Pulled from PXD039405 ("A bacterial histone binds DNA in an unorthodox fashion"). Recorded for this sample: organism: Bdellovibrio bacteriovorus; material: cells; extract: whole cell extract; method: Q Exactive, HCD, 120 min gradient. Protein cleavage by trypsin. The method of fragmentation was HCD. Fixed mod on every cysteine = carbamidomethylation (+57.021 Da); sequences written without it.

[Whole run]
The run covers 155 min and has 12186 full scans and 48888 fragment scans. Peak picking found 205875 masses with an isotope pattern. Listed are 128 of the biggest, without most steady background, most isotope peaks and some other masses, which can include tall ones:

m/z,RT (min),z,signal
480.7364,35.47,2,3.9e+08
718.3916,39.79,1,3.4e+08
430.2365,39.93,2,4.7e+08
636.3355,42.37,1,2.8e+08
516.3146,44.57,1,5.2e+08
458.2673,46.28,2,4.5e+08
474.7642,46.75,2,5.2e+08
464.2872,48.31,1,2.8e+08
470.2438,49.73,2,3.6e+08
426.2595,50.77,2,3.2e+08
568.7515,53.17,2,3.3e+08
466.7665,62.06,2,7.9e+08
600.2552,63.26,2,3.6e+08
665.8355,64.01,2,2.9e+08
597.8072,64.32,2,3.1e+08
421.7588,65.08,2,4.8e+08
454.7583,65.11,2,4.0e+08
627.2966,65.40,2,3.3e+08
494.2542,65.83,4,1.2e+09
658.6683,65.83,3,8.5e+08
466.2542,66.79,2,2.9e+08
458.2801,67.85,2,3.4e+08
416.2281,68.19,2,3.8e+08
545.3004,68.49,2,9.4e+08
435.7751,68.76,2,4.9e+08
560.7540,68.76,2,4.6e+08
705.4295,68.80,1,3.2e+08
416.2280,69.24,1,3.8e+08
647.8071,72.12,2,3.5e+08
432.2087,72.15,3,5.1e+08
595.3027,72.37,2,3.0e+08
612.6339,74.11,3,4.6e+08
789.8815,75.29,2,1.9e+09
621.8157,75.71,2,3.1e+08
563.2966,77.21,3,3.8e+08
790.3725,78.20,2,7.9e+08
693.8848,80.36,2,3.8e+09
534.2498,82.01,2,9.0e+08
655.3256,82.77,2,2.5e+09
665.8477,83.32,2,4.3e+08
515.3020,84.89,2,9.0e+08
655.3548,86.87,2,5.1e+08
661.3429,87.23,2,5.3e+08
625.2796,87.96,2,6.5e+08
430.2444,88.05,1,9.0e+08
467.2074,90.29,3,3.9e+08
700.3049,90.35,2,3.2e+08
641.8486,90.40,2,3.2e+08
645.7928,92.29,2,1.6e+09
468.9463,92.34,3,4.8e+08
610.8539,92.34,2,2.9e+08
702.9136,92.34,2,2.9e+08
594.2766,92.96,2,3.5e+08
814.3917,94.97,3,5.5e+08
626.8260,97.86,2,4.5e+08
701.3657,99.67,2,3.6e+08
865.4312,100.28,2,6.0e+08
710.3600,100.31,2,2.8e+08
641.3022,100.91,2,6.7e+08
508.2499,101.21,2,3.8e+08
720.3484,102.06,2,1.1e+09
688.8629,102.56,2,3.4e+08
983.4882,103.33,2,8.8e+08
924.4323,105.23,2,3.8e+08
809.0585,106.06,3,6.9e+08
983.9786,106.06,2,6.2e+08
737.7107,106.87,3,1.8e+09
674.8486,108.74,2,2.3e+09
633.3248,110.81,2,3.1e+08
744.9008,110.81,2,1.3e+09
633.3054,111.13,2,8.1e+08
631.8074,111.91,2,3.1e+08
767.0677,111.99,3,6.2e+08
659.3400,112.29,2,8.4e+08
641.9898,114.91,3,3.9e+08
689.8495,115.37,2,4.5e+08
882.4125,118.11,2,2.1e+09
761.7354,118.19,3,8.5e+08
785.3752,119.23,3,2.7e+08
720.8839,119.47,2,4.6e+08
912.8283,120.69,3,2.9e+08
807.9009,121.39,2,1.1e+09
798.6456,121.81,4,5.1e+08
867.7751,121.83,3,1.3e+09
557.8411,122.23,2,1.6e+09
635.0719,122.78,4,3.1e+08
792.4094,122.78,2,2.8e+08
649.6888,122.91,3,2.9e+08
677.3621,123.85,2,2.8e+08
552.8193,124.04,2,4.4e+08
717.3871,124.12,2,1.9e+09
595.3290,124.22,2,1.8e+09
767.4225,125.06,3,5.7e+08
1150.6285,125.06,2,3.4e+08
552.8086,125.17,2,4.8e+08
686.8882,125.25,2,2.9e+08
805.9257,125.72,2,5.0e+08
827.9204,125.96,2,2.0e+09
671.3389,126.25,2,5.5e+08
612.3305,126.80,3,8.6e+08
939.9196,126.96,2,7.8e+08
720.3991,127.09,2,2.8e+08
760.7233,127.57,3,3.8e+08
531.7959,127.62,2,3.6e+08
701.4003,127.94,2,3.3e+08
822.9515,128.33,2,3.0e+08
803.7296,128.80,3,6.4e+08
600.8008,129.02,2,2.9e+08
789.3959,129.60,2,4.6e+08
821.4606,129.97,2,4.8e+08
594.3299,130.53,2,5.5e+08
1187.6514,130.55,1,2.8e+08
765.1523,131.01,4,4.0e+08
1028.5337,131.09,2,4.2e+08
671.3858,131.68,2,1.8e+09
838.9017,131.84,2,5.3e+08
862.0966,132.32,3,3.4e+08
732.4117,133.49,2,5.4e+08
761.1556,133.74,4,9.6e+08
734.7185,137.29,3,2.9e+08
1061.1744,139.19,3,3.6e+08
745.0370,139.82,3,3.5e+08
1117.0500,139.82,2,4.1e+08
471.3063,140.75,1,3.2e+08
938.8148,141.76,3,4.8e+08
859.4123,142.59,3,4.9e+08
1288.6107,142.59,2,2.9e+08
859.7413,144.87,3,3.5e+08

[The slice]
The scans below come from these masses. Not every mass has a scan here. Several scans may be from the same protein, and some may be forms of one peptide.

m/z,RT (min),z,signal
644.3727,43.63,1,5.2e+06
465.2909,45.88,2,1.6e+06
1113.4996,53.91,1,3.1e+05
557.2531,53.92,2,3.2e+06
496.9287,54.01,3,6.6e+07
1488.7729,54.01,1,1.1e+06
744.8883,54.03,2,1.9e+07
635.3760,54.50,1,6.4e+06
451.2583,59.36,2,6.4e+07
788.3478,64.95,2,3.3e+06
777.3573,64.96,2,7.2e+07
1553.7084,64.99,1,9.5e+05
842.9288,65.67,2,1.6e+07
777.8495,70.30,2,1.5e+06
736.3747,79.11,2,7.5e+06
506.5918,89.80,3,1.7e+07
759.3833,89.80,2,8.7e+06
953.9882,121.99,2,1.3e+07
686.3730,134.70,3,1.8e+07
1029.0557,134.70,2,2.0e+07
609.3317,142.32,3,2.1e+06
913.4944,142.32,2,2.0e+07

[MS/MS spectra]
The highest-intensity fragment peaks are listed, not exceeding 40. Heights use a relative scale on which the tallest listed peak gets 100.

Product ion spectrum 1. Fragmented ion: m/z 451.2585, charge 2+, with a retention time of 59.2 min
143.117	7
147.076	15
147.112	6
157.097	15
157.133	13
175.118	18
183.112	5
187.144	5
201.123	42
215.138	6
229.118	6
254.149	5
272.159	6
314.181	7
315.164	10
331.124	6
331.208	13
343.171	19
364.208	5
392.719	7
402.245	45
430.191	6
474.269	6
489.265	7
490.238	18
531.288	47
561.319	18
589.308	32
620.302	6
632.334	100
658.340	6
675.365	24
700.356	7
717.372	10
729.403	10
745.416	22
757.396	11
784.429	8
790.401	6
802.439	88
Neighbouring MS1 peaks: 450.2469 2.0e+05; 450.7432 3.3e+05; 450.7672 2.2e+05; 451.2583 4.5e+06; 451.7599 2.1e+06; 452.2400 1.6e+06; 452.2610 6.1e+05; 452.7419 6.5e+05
Best match: VGLTEAGVR [50%] or VGITEAGVR [50%]
The I/L forms fit the peaks equally well.
Source protein: Alanine dehydrogenase (alaDH, Q6MKC3)
Peak labels under the best match: b2 (157.10) | y1 (175.12) | int(LT-CO) (187.14) | int(LT) (215.14) | int(GLT-H2O) (254.15) | int(GLT) (272.16) | y3-NH3 (314.18) | y3 (331.21) | y7-H2O 2+ (364.21) | y8-H2O 2+ (392.72) | y4 (402.25) | y5 (531.29) | y6 (632.33) | y7 (745.42) | y8-H2O (784.43) | y8 (802.44)

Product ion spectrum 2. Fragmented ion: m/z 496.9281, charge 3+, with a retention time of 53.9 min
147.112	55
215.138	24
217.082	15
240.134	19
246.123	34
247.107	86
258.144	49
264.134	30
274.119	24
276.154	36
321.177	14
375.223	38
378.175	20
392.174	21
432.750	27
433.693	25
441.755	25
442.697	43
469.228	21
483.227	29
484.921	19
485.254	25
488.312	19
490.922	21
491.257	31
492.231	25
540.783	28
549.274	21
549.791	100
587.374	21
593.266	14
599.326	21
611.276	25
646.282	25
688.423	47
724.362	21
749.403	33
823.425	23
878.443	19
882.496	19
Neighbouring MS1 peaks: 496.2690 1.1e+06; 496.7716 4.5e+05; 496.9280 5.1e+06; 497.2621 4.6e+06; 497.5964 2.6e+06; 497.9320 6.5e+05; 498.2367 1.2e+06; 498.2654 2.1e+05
Best match: QYVSEGHTVIVEK [99%]
Source protein: Alanine dehydrogenase (alaDH, Q6MKC3)
Peak labels: y1 (147.11) | int(SE) (217.08) | y2-H2O (258.14) | a2 (264.13) | b2-H2O (274.12) | y2 (276.15) | y3 (375.22) | b7-H2O 2+ (392.17) | y8-H2O 2+ (432.75) | y8 2+ (441.76) | b8-H2O 2+ (442.70) | precursor-H2O 3+ (490.92) | precursor-H2O 3+ iso1 (491.26) | b9-H2O 2+ (492.23) | y10-H2O 2+ (540.78) | y10 2+ (549.79) | y5 (587.37) | y11 2+ (599.33) | b6-H2O (646.28) | y6 (688.42) | y8 (882.50)

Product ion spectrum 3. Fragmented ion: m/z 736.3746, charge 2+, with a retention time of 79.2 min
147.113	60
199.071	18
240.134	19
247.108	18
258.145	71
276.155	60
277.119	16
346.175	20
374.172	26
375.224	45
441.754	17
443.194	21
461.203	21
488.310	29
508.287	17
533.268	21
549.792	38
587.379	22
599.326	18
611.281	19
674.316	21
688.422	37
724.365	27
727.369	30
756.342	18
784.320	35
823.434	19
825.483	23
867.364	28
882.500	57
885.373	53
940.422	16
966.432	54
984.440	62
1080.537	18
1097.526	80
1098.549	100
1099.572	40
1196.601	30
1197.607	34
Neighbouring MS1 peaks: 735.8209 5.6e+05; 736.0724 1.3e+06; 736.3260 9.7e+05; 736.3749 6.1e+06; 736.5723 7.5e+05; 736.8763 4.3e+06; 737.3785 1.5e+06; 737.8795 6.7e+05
Against scan 2, this peptide measures about 17.03 Da lighter. The peaks in common include that scan's y2, y3, y5, y6, y8, y8 2+, y10 2+ and y11 2+.
Best match: [-17.0265]-QYVSEGHTVIVEK [99%]
Source protein: Alanine dehydrogenase (alaDH, Q6MKC3)
Peak labels: y1 (147.11) | a2 (247.11) | y2-H2O (258.15) | y2 (276.16) | a3 (346.18) | b3 (374.17) | y3 (375.22) | y8 2+ (441.75) | b8 2+ (443.19) | b4 (461.20) | y4 (488.31) | y10 2+ (549.79) | y5 (587.38) | y11 2+ (599.33) | y6 (688.42) | precursor-H2O 2+ (727.37) | b7 (784.32) | y7 (825.48) | b8-H2O (867.36) | y8 (882.50) | b8 (885.37) | b9-H2O (966.43) | b9 (984.44) | b10 (1097.53) | b11 (1196.60) | b11 iso1 (1197.61)

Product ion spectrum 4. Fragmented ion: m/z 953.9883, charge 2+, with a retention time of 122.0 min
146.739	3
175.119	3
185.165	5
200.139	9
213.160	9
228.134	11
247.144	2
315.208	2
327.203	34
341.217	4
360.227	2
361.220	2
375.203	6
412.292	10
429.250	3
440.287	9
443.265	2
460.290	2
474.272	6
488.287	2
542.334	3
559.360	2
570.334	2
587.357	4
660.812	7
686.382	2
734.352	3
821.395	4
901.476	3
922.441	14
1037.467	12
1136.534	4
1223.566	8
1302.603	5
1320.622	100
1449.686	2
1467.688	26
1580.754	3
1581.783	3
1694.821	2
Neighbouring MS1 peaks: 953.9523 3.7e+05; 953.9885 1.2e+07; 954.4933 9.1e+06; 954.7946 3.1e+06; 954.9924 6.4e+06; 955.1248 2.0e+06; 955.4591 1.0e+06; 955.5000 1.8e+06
Best match: VLNIFPSVDTGTCAASVR [99%]
Source protein: Thiol peroxidase (tpx, Q6MQY7)
Peak labels: y1 (175.12) | a2 (185.17) | int(LN-CO) (200.14) | b2 (213.16) | int(LN) (228.13) | b3 (327.20) | int(LNI) (341.22) | y3 (361.22) | int(NIF) (375.20) | a4 (412.29) | b4 (440.29) | int(LNIF) (488.29) | a5 (559.36) | b5-NH3 (570.33) | b5 (587.36) | y13 2+ (660.81) | y14 2+ (734.35) | y8 (821.40) | y9 (922.44) | y10 (1037.47) | y11 (1136.53) | y12 (1223.57) | y13-H2O (1302.60) | y13 (1320.62) | y14-H2O (1449.69) | y14 (1467.69) | y16 (1694.82)

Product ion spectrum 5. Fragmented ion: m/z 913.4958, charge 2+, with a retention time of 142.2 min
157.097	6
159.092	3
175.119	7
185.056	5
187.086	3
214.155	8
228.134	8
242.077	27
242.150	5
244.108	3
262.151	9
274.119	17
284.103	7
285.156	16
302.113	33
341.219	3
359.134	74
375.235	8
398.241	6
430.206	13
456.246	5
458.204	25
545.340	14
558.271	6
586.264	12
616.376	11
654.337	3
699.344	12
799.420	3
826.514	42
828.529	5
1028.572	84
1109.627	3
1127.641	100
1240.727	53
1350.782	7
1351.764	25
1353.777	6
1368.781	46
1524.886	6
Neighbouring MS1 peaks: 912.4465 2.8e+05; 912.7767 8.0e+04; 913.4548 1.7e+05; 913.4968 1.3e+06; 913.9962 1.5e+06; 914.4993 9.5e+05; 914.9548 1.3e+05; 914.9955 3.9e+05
Best match: DWGVQIVDSPLAGLLSR [99%]
Source protein: Thiol peroxidase (tpx, Q6MQY7)
Peak labels: int(GV) (157.10) | immonium W (159.09) | y1 (175.12) | int(QI-CO) (214.16) | int(VQ) (228.13) | int(QI) (242.15) | int(WG) (244.11) | y2 (262.15) | a2 (274.12) | b2-H2O (284.10) | int(GVQ) (285.16) | b2 (302.11) | int(VQI) (341.22) | b3 (359.13) | y3 (375.24) | int(GVQI) (398.24) | a4 (430.21) | int(QIVD) (456.25) | b4 (458.20) | y5 (545.34) | b5 (586.26) | y6 (616.38) | b6 (699.34) | y8 (826.51) | y10 (1028.57) | y11-H2O (1109.63) | y11 (1127.64) | y12 (1240.73) | y13-H2O (1350.78) | y13-NH3 (1351.76) | y13 (1368.78) | y15 (1524.89)

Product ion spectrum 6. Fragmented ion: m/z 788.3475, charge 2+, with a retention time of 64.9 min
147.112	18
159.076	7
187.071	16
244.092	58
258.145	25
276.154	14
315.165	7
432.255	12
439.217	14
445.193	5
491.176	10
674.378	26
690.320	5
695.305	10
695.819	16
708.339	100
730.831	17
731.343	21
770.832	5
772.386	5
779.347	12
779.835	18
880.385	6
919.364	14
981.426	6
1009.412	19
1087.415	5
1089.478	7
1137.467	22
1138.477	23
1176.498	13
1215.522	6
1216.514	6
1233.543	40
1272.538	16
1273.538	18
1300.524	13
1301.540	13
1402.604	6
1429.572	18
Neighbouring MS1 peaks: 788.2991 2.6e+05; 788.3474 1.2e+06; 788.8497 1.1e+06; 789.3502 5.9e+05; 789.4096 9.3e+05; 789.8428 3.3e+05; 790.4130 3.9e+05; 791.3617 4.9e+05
Best match: DAGVGSGISNEQYEK, carrying a sodium ion in place of a proton (+21.982 Da) at an undetermined site [90%]
Source protein: Alanine dehydrogenase (alaDH, Q6MKC3)
Peak labels: y1 (147.11) | a2 (159.08) | b2 (187.07) | b3 (244.09) | y2-H2O (258.15) | y2 (276.15) | int(ISN) (315.17) | y3 (439.22) | y13 2+ (695.31) | y14 2+ (730.83) | precursor-H2O 2+ (779.35) | precursor-NH3 2+ (779.84) | y7 (919.36) | b11 (1009.41) | y9 (1089.48) | b12 (1137.47) | b12 iso1 (1138.48) | y10 (1176.50) | y11-H2O (1215.52) | y11-NH3 (1216.51) | y11 (1233.54) | a13 (1272.54) | a13 iso1 (1273.54) | b13 (1300.52) | b14 (1429.57)

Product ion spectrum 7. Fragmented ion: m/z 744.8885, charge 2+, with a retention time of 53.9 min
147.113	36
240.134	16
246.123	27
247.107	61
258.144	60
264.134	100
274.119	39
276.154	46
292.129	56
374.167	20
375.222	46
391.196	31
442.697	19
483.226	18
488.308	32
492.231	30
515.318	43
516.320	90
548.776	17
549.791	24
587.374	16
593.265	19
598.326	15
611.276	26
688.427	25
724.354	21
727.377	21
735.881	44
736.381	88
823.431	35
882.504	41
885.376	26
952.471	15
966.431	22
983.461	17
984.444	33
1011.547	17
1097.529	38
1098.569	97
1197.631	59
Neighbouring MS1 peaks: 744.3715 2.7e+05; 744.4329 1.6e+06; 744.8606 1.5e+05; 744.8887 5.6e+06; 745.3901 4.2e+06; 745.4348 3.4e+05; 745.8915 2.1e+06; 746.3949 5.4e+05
The same neutral mass as scan 2, in a different charge state and at about the same time. The peaks in common include scan 2's y1, y2, y3, y5, y6, y8 and y10 2+.
Best match: QYVSEGHTVIVEK [99%]
Source protein: Alanine dehydrogenase (alaDH, Q6MKC3)
Peak labels: y1 (147.11) | y2-H2O (258.14) | a2 (264.13) | b2-H2O (274.12) | y2 (276.15) | b2 (292.13) | b3-NH3 (374.17) | y3 (375.22) | b3 (391.20) | b8-H2O 2+ (442.70) | y4 (488.31) | b9-H2O 2+ (492.23) | b10-H2O 2+ (548.78) | y10 2+ (549.79) | y5 (587.37) | y6 (688.43) | precursor-H2O 2+ (735.88) | precursor-NH3 2+ (736.38) | y8 (882.50) | b8-NH3 (885.38) | b9-H2O (983.46) | b9-NH3 (984.44) | y9 (1011.55) | b10-NH3 (1097.53) | y10 (1098.57) | y11 (1197.63)

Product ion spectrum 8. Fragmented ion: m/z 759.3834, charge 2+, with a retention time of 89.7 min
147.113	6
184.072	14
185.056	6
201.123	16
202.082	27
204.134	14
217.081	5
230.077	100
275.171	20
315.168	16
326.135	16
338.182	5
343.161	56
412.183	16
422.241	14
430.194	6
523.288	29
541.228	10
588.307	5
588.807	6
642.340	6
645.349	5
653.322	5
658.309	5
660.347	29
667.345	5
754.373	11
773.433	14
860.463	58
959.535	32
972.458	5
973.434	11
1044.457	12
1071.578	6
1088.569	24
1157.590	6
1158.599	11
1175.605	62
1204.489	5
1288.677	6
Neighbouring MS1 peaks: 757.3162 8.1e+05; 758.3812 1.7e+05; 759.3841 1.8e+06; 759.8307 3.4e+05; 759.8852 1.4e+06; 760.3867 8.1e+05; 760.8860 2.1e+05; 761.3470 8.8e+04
Best match: NDLSEVSLHTFAGK [99%]
Source protein: Thiol peroxidase (tpx, Q6MQY7)
Peak labels: y1 (147.11) | int(LS) (201.12) | a2 (202.08) | y2 (204.13) | int(SE) (217.08) | b2 (230.08) | y3 (275.17) | a3 (315.17) | b3-NH3 (326.14) | int(SLH) (338.18) | b3 (343.16) | b4-H2O (412.18) | y4 (422.24) | b4 (430.19) | y5 (523.29) | b5-H2O (541.23) | y11 2+ (588.31) | y11 2+ iso1 (588.81) | y6-H2O (642.34) | b6 (658.31) | y6 (660.35) | y7 (773.43) | y8 (860.46) | y9 (959.54) | y10 (1088.57) | y11-H2O (1157.59) | y11 (1175.61) | y12 (1288.68)

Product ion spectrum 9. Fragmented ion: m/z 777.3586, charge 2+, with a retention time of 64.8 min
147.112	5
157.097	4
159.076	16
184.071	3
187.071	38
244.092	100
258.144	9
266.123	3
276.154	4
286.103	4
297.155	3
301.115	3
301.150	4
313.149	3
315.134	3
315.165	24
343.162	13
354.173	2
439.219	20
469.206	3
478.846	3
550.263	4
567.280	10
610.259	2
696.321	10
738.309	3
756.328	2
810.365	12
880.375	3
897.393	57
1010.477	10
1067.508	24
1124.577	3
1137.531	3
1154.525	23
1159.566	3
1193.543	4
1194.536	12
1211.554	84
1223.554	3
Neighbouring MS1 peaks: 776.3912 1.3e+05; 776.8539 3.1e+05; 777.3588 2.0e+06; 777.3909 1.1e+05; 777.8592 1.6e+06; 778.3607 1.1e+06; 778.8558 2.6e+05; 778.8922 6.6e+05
Compared with scan 6, the neutral mass is about 21.98 Da lighter. The peaks in common include that scan's b2, b3, y1, y2 and y3. Shifted by that mass: that scan's y7 to 897.39, y9 to 1067.51, y10 to 1154.53, y11 to 1211.55.
Best match: DAGVGSGISNEQYEK [99%]
Source protein: Alanine dehydrogenase (alaDH, Q6MKC3)
Peak labels: y1 (147.11) | int(GV) (157.10) | a2 (159.08) | b2 (187.07) | b3 (244.09) | y2-H2O (258.14) | y2 (276.15) | int(GVGS) (301.15) | a4 (315.17) | b4 (343.16) | y3 (439.22) | b6-H2O (469.21) | y4 (567.28) | y5 (696.32) | y6 (810.37) | y7-NH3 (880.38) | y7 (897.39) | y8 (1010.48) | y9 (1067.51) | y10 (1154.53) | y11-H2O (1193.54) | y11-NH3 (1194.54) | y11 (1211.55)

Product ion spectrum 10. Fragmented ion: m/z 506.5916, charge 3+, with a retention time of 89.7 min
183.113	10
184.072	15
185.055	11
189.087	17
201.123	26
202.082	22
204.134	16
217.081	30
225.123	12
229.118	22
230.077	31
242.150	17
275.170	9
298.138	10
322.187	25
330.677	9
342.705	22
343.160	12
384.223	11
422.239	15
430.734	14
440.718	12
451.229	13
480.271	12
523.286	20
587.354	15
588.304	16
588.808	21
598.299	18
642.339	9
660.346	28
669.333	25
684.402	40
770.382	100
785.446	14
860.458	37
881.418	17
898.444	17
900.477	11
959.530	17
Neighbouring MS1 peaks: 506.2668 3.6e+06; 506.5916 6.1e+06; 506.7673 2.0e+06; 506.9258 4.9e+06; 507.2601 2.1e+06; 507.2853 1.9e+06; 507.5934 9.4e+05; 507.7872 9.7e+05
The same neutral mass as scan 8, in a different charge state and at about the same time. Recurring here: that scan's y2, y3, y4, y5, y6, y8, y9 and y11 2+.
Best match: NDLSEVSLHTFAGK [99%]
Source protein: Thiol peroxidase (tpx, Q6MQY7)
Peak labels: a2 (202.08) | y2 (204.13) | b2 (230.08) | y3 (275.17) | y6 2+ (330.68) | b3 (343.16) | y4 (422.24) | y8 2+ (430.73) | y9 2+ (480.27) | y5 (523.29) | y11 2+ (588.30) | y11 2+ iso1 (588.81) | y6-H2O (642.34) | y6 (660.35) | y8 (860.46) | y9 (959.53)
Further peaks fit a co-eluting peptide: LDTPGLEIR, 2+, precursor 507.29. Ions: b2 (229.12) | y5 (587.35) | y6 (684.40) | y7 (785.45) | y8 (900.48)

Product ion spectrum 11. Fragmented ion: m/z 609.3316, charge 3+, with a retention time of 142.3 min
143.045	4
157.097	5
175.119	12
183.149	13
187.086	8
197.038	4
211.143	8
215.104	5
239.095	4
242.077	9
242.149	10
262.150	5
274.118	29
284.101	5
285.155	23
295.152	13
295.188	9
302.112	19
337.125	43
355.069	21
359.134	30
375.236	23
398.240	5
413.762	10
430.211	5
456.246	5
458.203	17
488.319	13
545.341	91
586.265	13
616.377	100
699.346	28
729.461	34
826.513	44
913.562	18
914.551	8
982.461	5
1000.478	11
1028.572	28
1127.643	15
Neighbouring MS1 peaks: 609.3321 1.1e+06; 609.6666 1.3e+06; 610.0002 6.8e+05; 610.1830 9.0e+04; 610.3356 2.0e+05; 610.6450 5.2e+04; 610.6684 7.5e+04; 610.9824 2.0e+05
The same neutral mass as scan 5, in a different charge state and at about the same time. The peaks in common include that scan's y1, y2, y3, y5, y6, y8, y10 and y11.
Best match: DWGVQIVDSPLAGLLSR [99%]
Source protein: Thiol peroxidase (tpx, Q6MQY7)
Peak labels: int(GV) (157.10) | y1 (175.12) | int(PL-CO) (183.15) | int(PL) (211.14) | int(VD) (215.10) | int(QI) (242.15) | y2 (262.15) | a2 (274.12) | b2-H2O (284.10) | int(GVQ) (285.16) | b2 (302.11) | b3 (359.13) | y3 (375.24) | int(GVQI) (398.24) | y8 2+ (413.76) | a4 (430.21) | int(QIVD) (456.25) | b4 (458.20) | y4 (488.32) | y5 (545.34) | b5 (586.27) | y6 (616.38) | b6 (699.35) | y7 (729.46) | y8 (826.51) | b9-H2O (982.46) | b9 (1000.48) | y10 (1028.57) | y11 (1127.64)

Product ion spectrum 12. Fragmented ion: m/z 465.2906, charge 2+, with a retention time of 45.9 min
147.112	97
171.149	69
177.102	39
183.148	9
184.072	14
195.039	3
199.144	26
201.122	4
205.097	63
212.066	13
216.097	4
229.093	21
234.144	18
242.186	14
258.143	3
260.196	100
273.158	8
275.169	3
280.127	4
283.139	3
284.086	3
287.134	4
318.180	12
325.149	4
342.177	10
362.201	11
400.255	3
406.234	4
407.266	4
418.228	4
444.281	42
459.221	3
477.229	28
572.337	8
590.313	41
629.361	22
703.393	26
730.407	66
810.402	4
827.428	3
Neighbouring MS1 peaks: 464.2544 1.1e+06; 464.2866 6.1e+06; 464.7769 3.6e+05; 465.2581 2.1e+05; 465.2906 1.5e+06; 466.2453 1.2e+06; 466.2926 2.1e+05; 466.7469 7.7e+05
Best match: no confident match

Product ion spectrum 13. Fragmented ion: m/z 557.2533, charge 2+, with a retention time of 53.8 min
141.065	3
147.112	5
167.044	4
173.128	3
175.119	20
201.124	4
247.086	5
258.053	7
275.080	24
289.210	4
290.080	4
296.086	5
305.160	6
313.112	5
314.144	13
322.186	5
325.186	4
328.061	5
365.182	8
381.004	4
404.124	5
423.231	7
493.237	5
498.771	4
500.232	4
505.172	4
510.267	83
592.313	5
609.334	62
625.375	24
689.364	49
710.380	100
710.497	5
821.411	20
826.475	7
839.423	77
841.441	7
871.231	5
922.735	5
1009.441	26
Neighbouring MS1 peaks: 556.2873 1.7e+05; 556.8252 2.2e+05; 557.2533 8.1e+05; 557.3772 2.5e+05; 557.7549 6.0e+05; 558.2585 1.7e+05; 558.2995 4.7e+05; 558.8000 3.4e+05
Best match: NCETVSTFR [99%]
Source protein: Thiol peroxidase (tpx, Q6MQY7)
Peak labels: int(TV-CO) (173.13) | y1 (175.12) | int(TV) (201.12) | a2 (247.09) | b2-NH3 (258.05) | b2 (275.08) | int(CE) (290.08) | y2-NH3 (305.16) | y2 (322.19) | b3 (404.12) | y3 (423.23) | y4-NH3 (493.24) | y8 2+ (500.23) | b4 (505.17) | y4 (510.27) | y5-NH3 (592.31) | y5 (609.33) | y6 (710.38) | y7-H2O (821.41) | y7 (839.42)

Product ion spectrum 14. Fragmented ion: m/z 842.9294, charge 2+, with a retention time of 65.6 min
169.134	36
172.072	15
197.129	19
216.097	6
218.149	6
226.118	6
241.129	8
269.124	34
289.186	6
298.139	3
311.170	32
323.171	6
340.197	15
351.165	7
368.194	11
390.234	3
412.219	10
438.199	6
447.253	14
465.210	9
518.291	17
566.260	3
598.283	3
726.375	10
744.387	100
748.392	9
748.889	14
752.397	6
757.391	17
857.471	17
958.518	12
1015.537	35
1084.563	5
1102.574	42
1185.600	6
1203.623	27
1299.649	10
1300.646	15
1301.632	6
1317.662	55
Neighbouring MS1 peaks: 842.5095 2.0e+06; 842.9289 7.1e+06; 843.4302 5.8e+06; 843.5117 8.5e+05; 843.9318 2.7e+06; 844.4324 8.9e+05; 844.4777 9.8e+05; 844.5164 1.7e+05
Best match: GNPVNTSGTLPEAGTAAK [99%]
Source protein: Thiol peroxidase (tpx, Q6MQY7)
Peak labels: int(PV-CO) (169.13) | b2 (172.07) | int(PV) (197.13) | int(NT) (216.10) | y2 (218.15) | a3 (241.13) | b3 (269.12) | y3 (289.19) | int(PEA) (298.14) | int(NPV) (311.17) | a4 (340.20) | b4-NH3 (351.17) | b4 (368.19) | y4 (390.23) | int(PVNT) (412.22) | y5 (447.25) | b5-NH3 (465.21) | y6 (518.29) | b6-NH3 (566.26) | y8-H2O (726.38) | y8 (744.39) | y16-H2O 2+ (748.39) | y16-NH3 2+ (748.89) | y16 2+ (757.39) | y9 (857.47) | y10 (958.52) | y11 (1015.54) | y12-H2O (1084.56) | y12 (1102.57) | y13-H2O (1185.60) | y13 (1203.62) | y14-H2O (1299.65) | y14-NH3 (1300.65) | y14 (1317.66)

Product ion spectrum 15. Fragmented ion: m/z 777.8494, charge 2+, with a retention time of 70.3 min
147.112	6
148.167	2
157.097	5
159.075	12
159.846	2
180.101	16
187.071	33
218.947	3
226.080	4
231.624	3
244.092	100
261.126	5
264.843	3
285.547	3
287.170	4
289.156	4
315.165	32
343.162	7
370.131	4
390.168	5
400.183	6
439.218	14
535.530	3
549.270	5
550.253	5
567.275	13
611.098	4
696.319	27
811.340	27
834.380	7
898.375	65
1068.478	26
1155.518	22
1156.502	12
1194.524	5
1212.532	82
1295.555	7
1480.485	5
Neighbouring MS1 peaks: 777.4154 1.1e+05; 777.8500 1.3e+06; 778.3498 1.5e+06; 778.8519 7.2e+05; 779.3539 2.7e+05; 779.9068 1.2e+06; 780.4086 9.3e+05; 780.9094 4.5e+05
Relative to scan 9, the neutral mass is about 0.98 Da heavier. Shared peaks include scan 9's b2, b3, b4, y1, y3, y4 and y5. Moved by the same mass: that scan's y6 to 811.34, y7 to 898.38, y9 to 1068.48, y10 to 1155.52, y11 to 1212.53.
Best match: DAGVGSGISN[+0.9840]EQYEK [99%]
Source protein: Alanine dehydrogenase (alaDH, Q6MKC3)
Peak labels: y1 (147.11) | int(GV) (157.10) | a2 (159.08) | b2 (187.07) | b3-H2O (226.08) | b3 (244.09) | a4 (315.17) | b4 (343.16) | b5 (400.18) | y3 (439.22) | y4-H2O (549.27) | y4-NH3 (550.25) | y4 (567.28) | y5 (696.32) | y6 (811.34) | y7 (898.38) | y9 (1068.48) | y10 (1155.52) | y11-H2O (1194.52) | y11 (1212.53)

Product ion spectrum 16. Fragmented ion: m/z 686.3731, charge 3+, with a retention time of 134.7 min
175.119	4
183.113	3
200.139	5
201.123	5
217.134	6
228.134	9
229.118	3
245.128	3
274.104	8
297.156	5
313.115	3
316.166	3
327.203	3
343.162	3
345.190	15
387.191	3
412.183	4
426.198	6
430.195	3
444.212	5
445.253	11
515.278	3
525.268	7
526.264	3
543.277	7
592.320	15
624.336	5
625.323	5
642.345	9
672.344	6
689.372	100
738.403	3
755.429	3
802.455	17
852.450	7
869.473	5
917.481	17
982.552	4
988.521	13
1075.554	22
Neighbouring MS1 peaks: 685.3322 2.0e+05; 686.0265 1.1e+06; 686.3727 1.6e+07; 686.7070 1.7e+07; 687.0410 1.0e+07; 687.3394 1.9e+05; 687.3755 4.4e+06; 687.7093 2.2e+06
Best match: LDNTVVLNISADLPFAQAR [99%]
Source protein: Thiol peroxidase (tpx, Q6MQY7)
Peak labels: y1 (175.12) | int(LN-CO) (200.14) | a2 (201.12) | int(PF-CO) (217.13) | int(LN) (228.13) | b2 (229.12) | int(PF) (245.13) | int(SAD) (274.10) | int(PFA) (316.17) | int(VLN) (327.20) | b3 (343.16) | y6 2+ (345.19) | b4-H2O (426.20) | int(DNTV) (430.20) | b4 (444.21) | y4 (445.25) | b5-H2O (525.27) | b5 (543.28) | y5 (592.32) | b6-H2O (624.34) | b6-NH3 (625.32) | b6 (642.35) | y6-NH3 (672.34) | y6 (689.37) | b7-NH3 (738.40) | b7 (755.43) | y7 (802.46) | b8-NH3 (852.45) | b8 (869.47) | y8 (917.48) | b9 (982.55) | y9 (988.52) | y10 (1075.55)

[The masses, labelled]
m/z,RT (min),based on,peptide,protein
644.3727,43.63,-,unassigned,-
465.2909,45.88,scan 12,unassigned,-
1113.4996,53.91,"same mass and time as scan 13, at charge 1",NCETVSTFR,tpx
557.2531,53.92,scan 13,NCETVSTFR,tpx
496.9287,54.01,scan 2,QYVSEGHTVIVEK,alaDH
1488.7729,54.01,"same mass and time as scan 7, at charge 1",QYVSEGHTVIVEK,alaDH
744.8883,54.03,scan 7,QYVSEGHTVIVEK,alaDH
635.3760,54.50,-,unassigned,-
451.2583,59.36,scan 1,VGLTEAGVR (I or L uncertain),alaDH
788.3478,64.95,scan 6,DAGVGSGISNEQYEK + a sodium ion in place of a proton (+21.982 Da) (site open),alaDH
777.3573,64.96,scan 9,DAGVGSGISNEQYEK,alaDH
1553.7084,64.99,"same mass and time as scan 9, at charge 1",DAGVGSGISNEQYEK,alaDH
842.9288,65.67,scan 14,GNPVNTSGTLPEAGTAAK,tpx
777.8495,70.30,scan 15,DAGVGSGISN[+0.9840]EQYEK,alaDH
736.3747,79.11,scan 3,[-17.0265]-QYVSEGHTVIVEK,alaDH
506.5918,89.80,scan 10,NDLSEVSLHTFAGK,tpx
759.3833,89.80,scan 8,NDLSEVSLHTFAGK,tpx
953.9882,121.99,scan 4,VLNIFPSVDTGTCAASVR,tpx
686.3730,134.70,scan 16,LDNTVVLNISADLPFAQAR,tpx
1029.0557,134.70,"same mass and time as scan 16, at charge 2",LDNTVVLNISADLPFAQAR,tpx
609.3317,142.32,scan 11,DWGVQIVDSPLAGLLSR,tpx
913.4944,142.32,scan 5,DWGVQIVDSPLAGLLSR,tpx

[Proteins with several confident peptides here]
- Scans 1, 2, 3, 6, 7, 9 and 15: 3 peptides of Alanine dehydrogenase (alaDH, Q6MKC3). These scans cover residues 16-52 of its 368 residues.
- Scans 4, 5, 8, 10, 11, 13, 14 and 16: 6 peptides of Thiol peroxidase (tpx, Q6MQY7). These scans cover residues 8-25, 32-45, 48-65, 74-92, 101-109 and 115-131 of its 165 residues.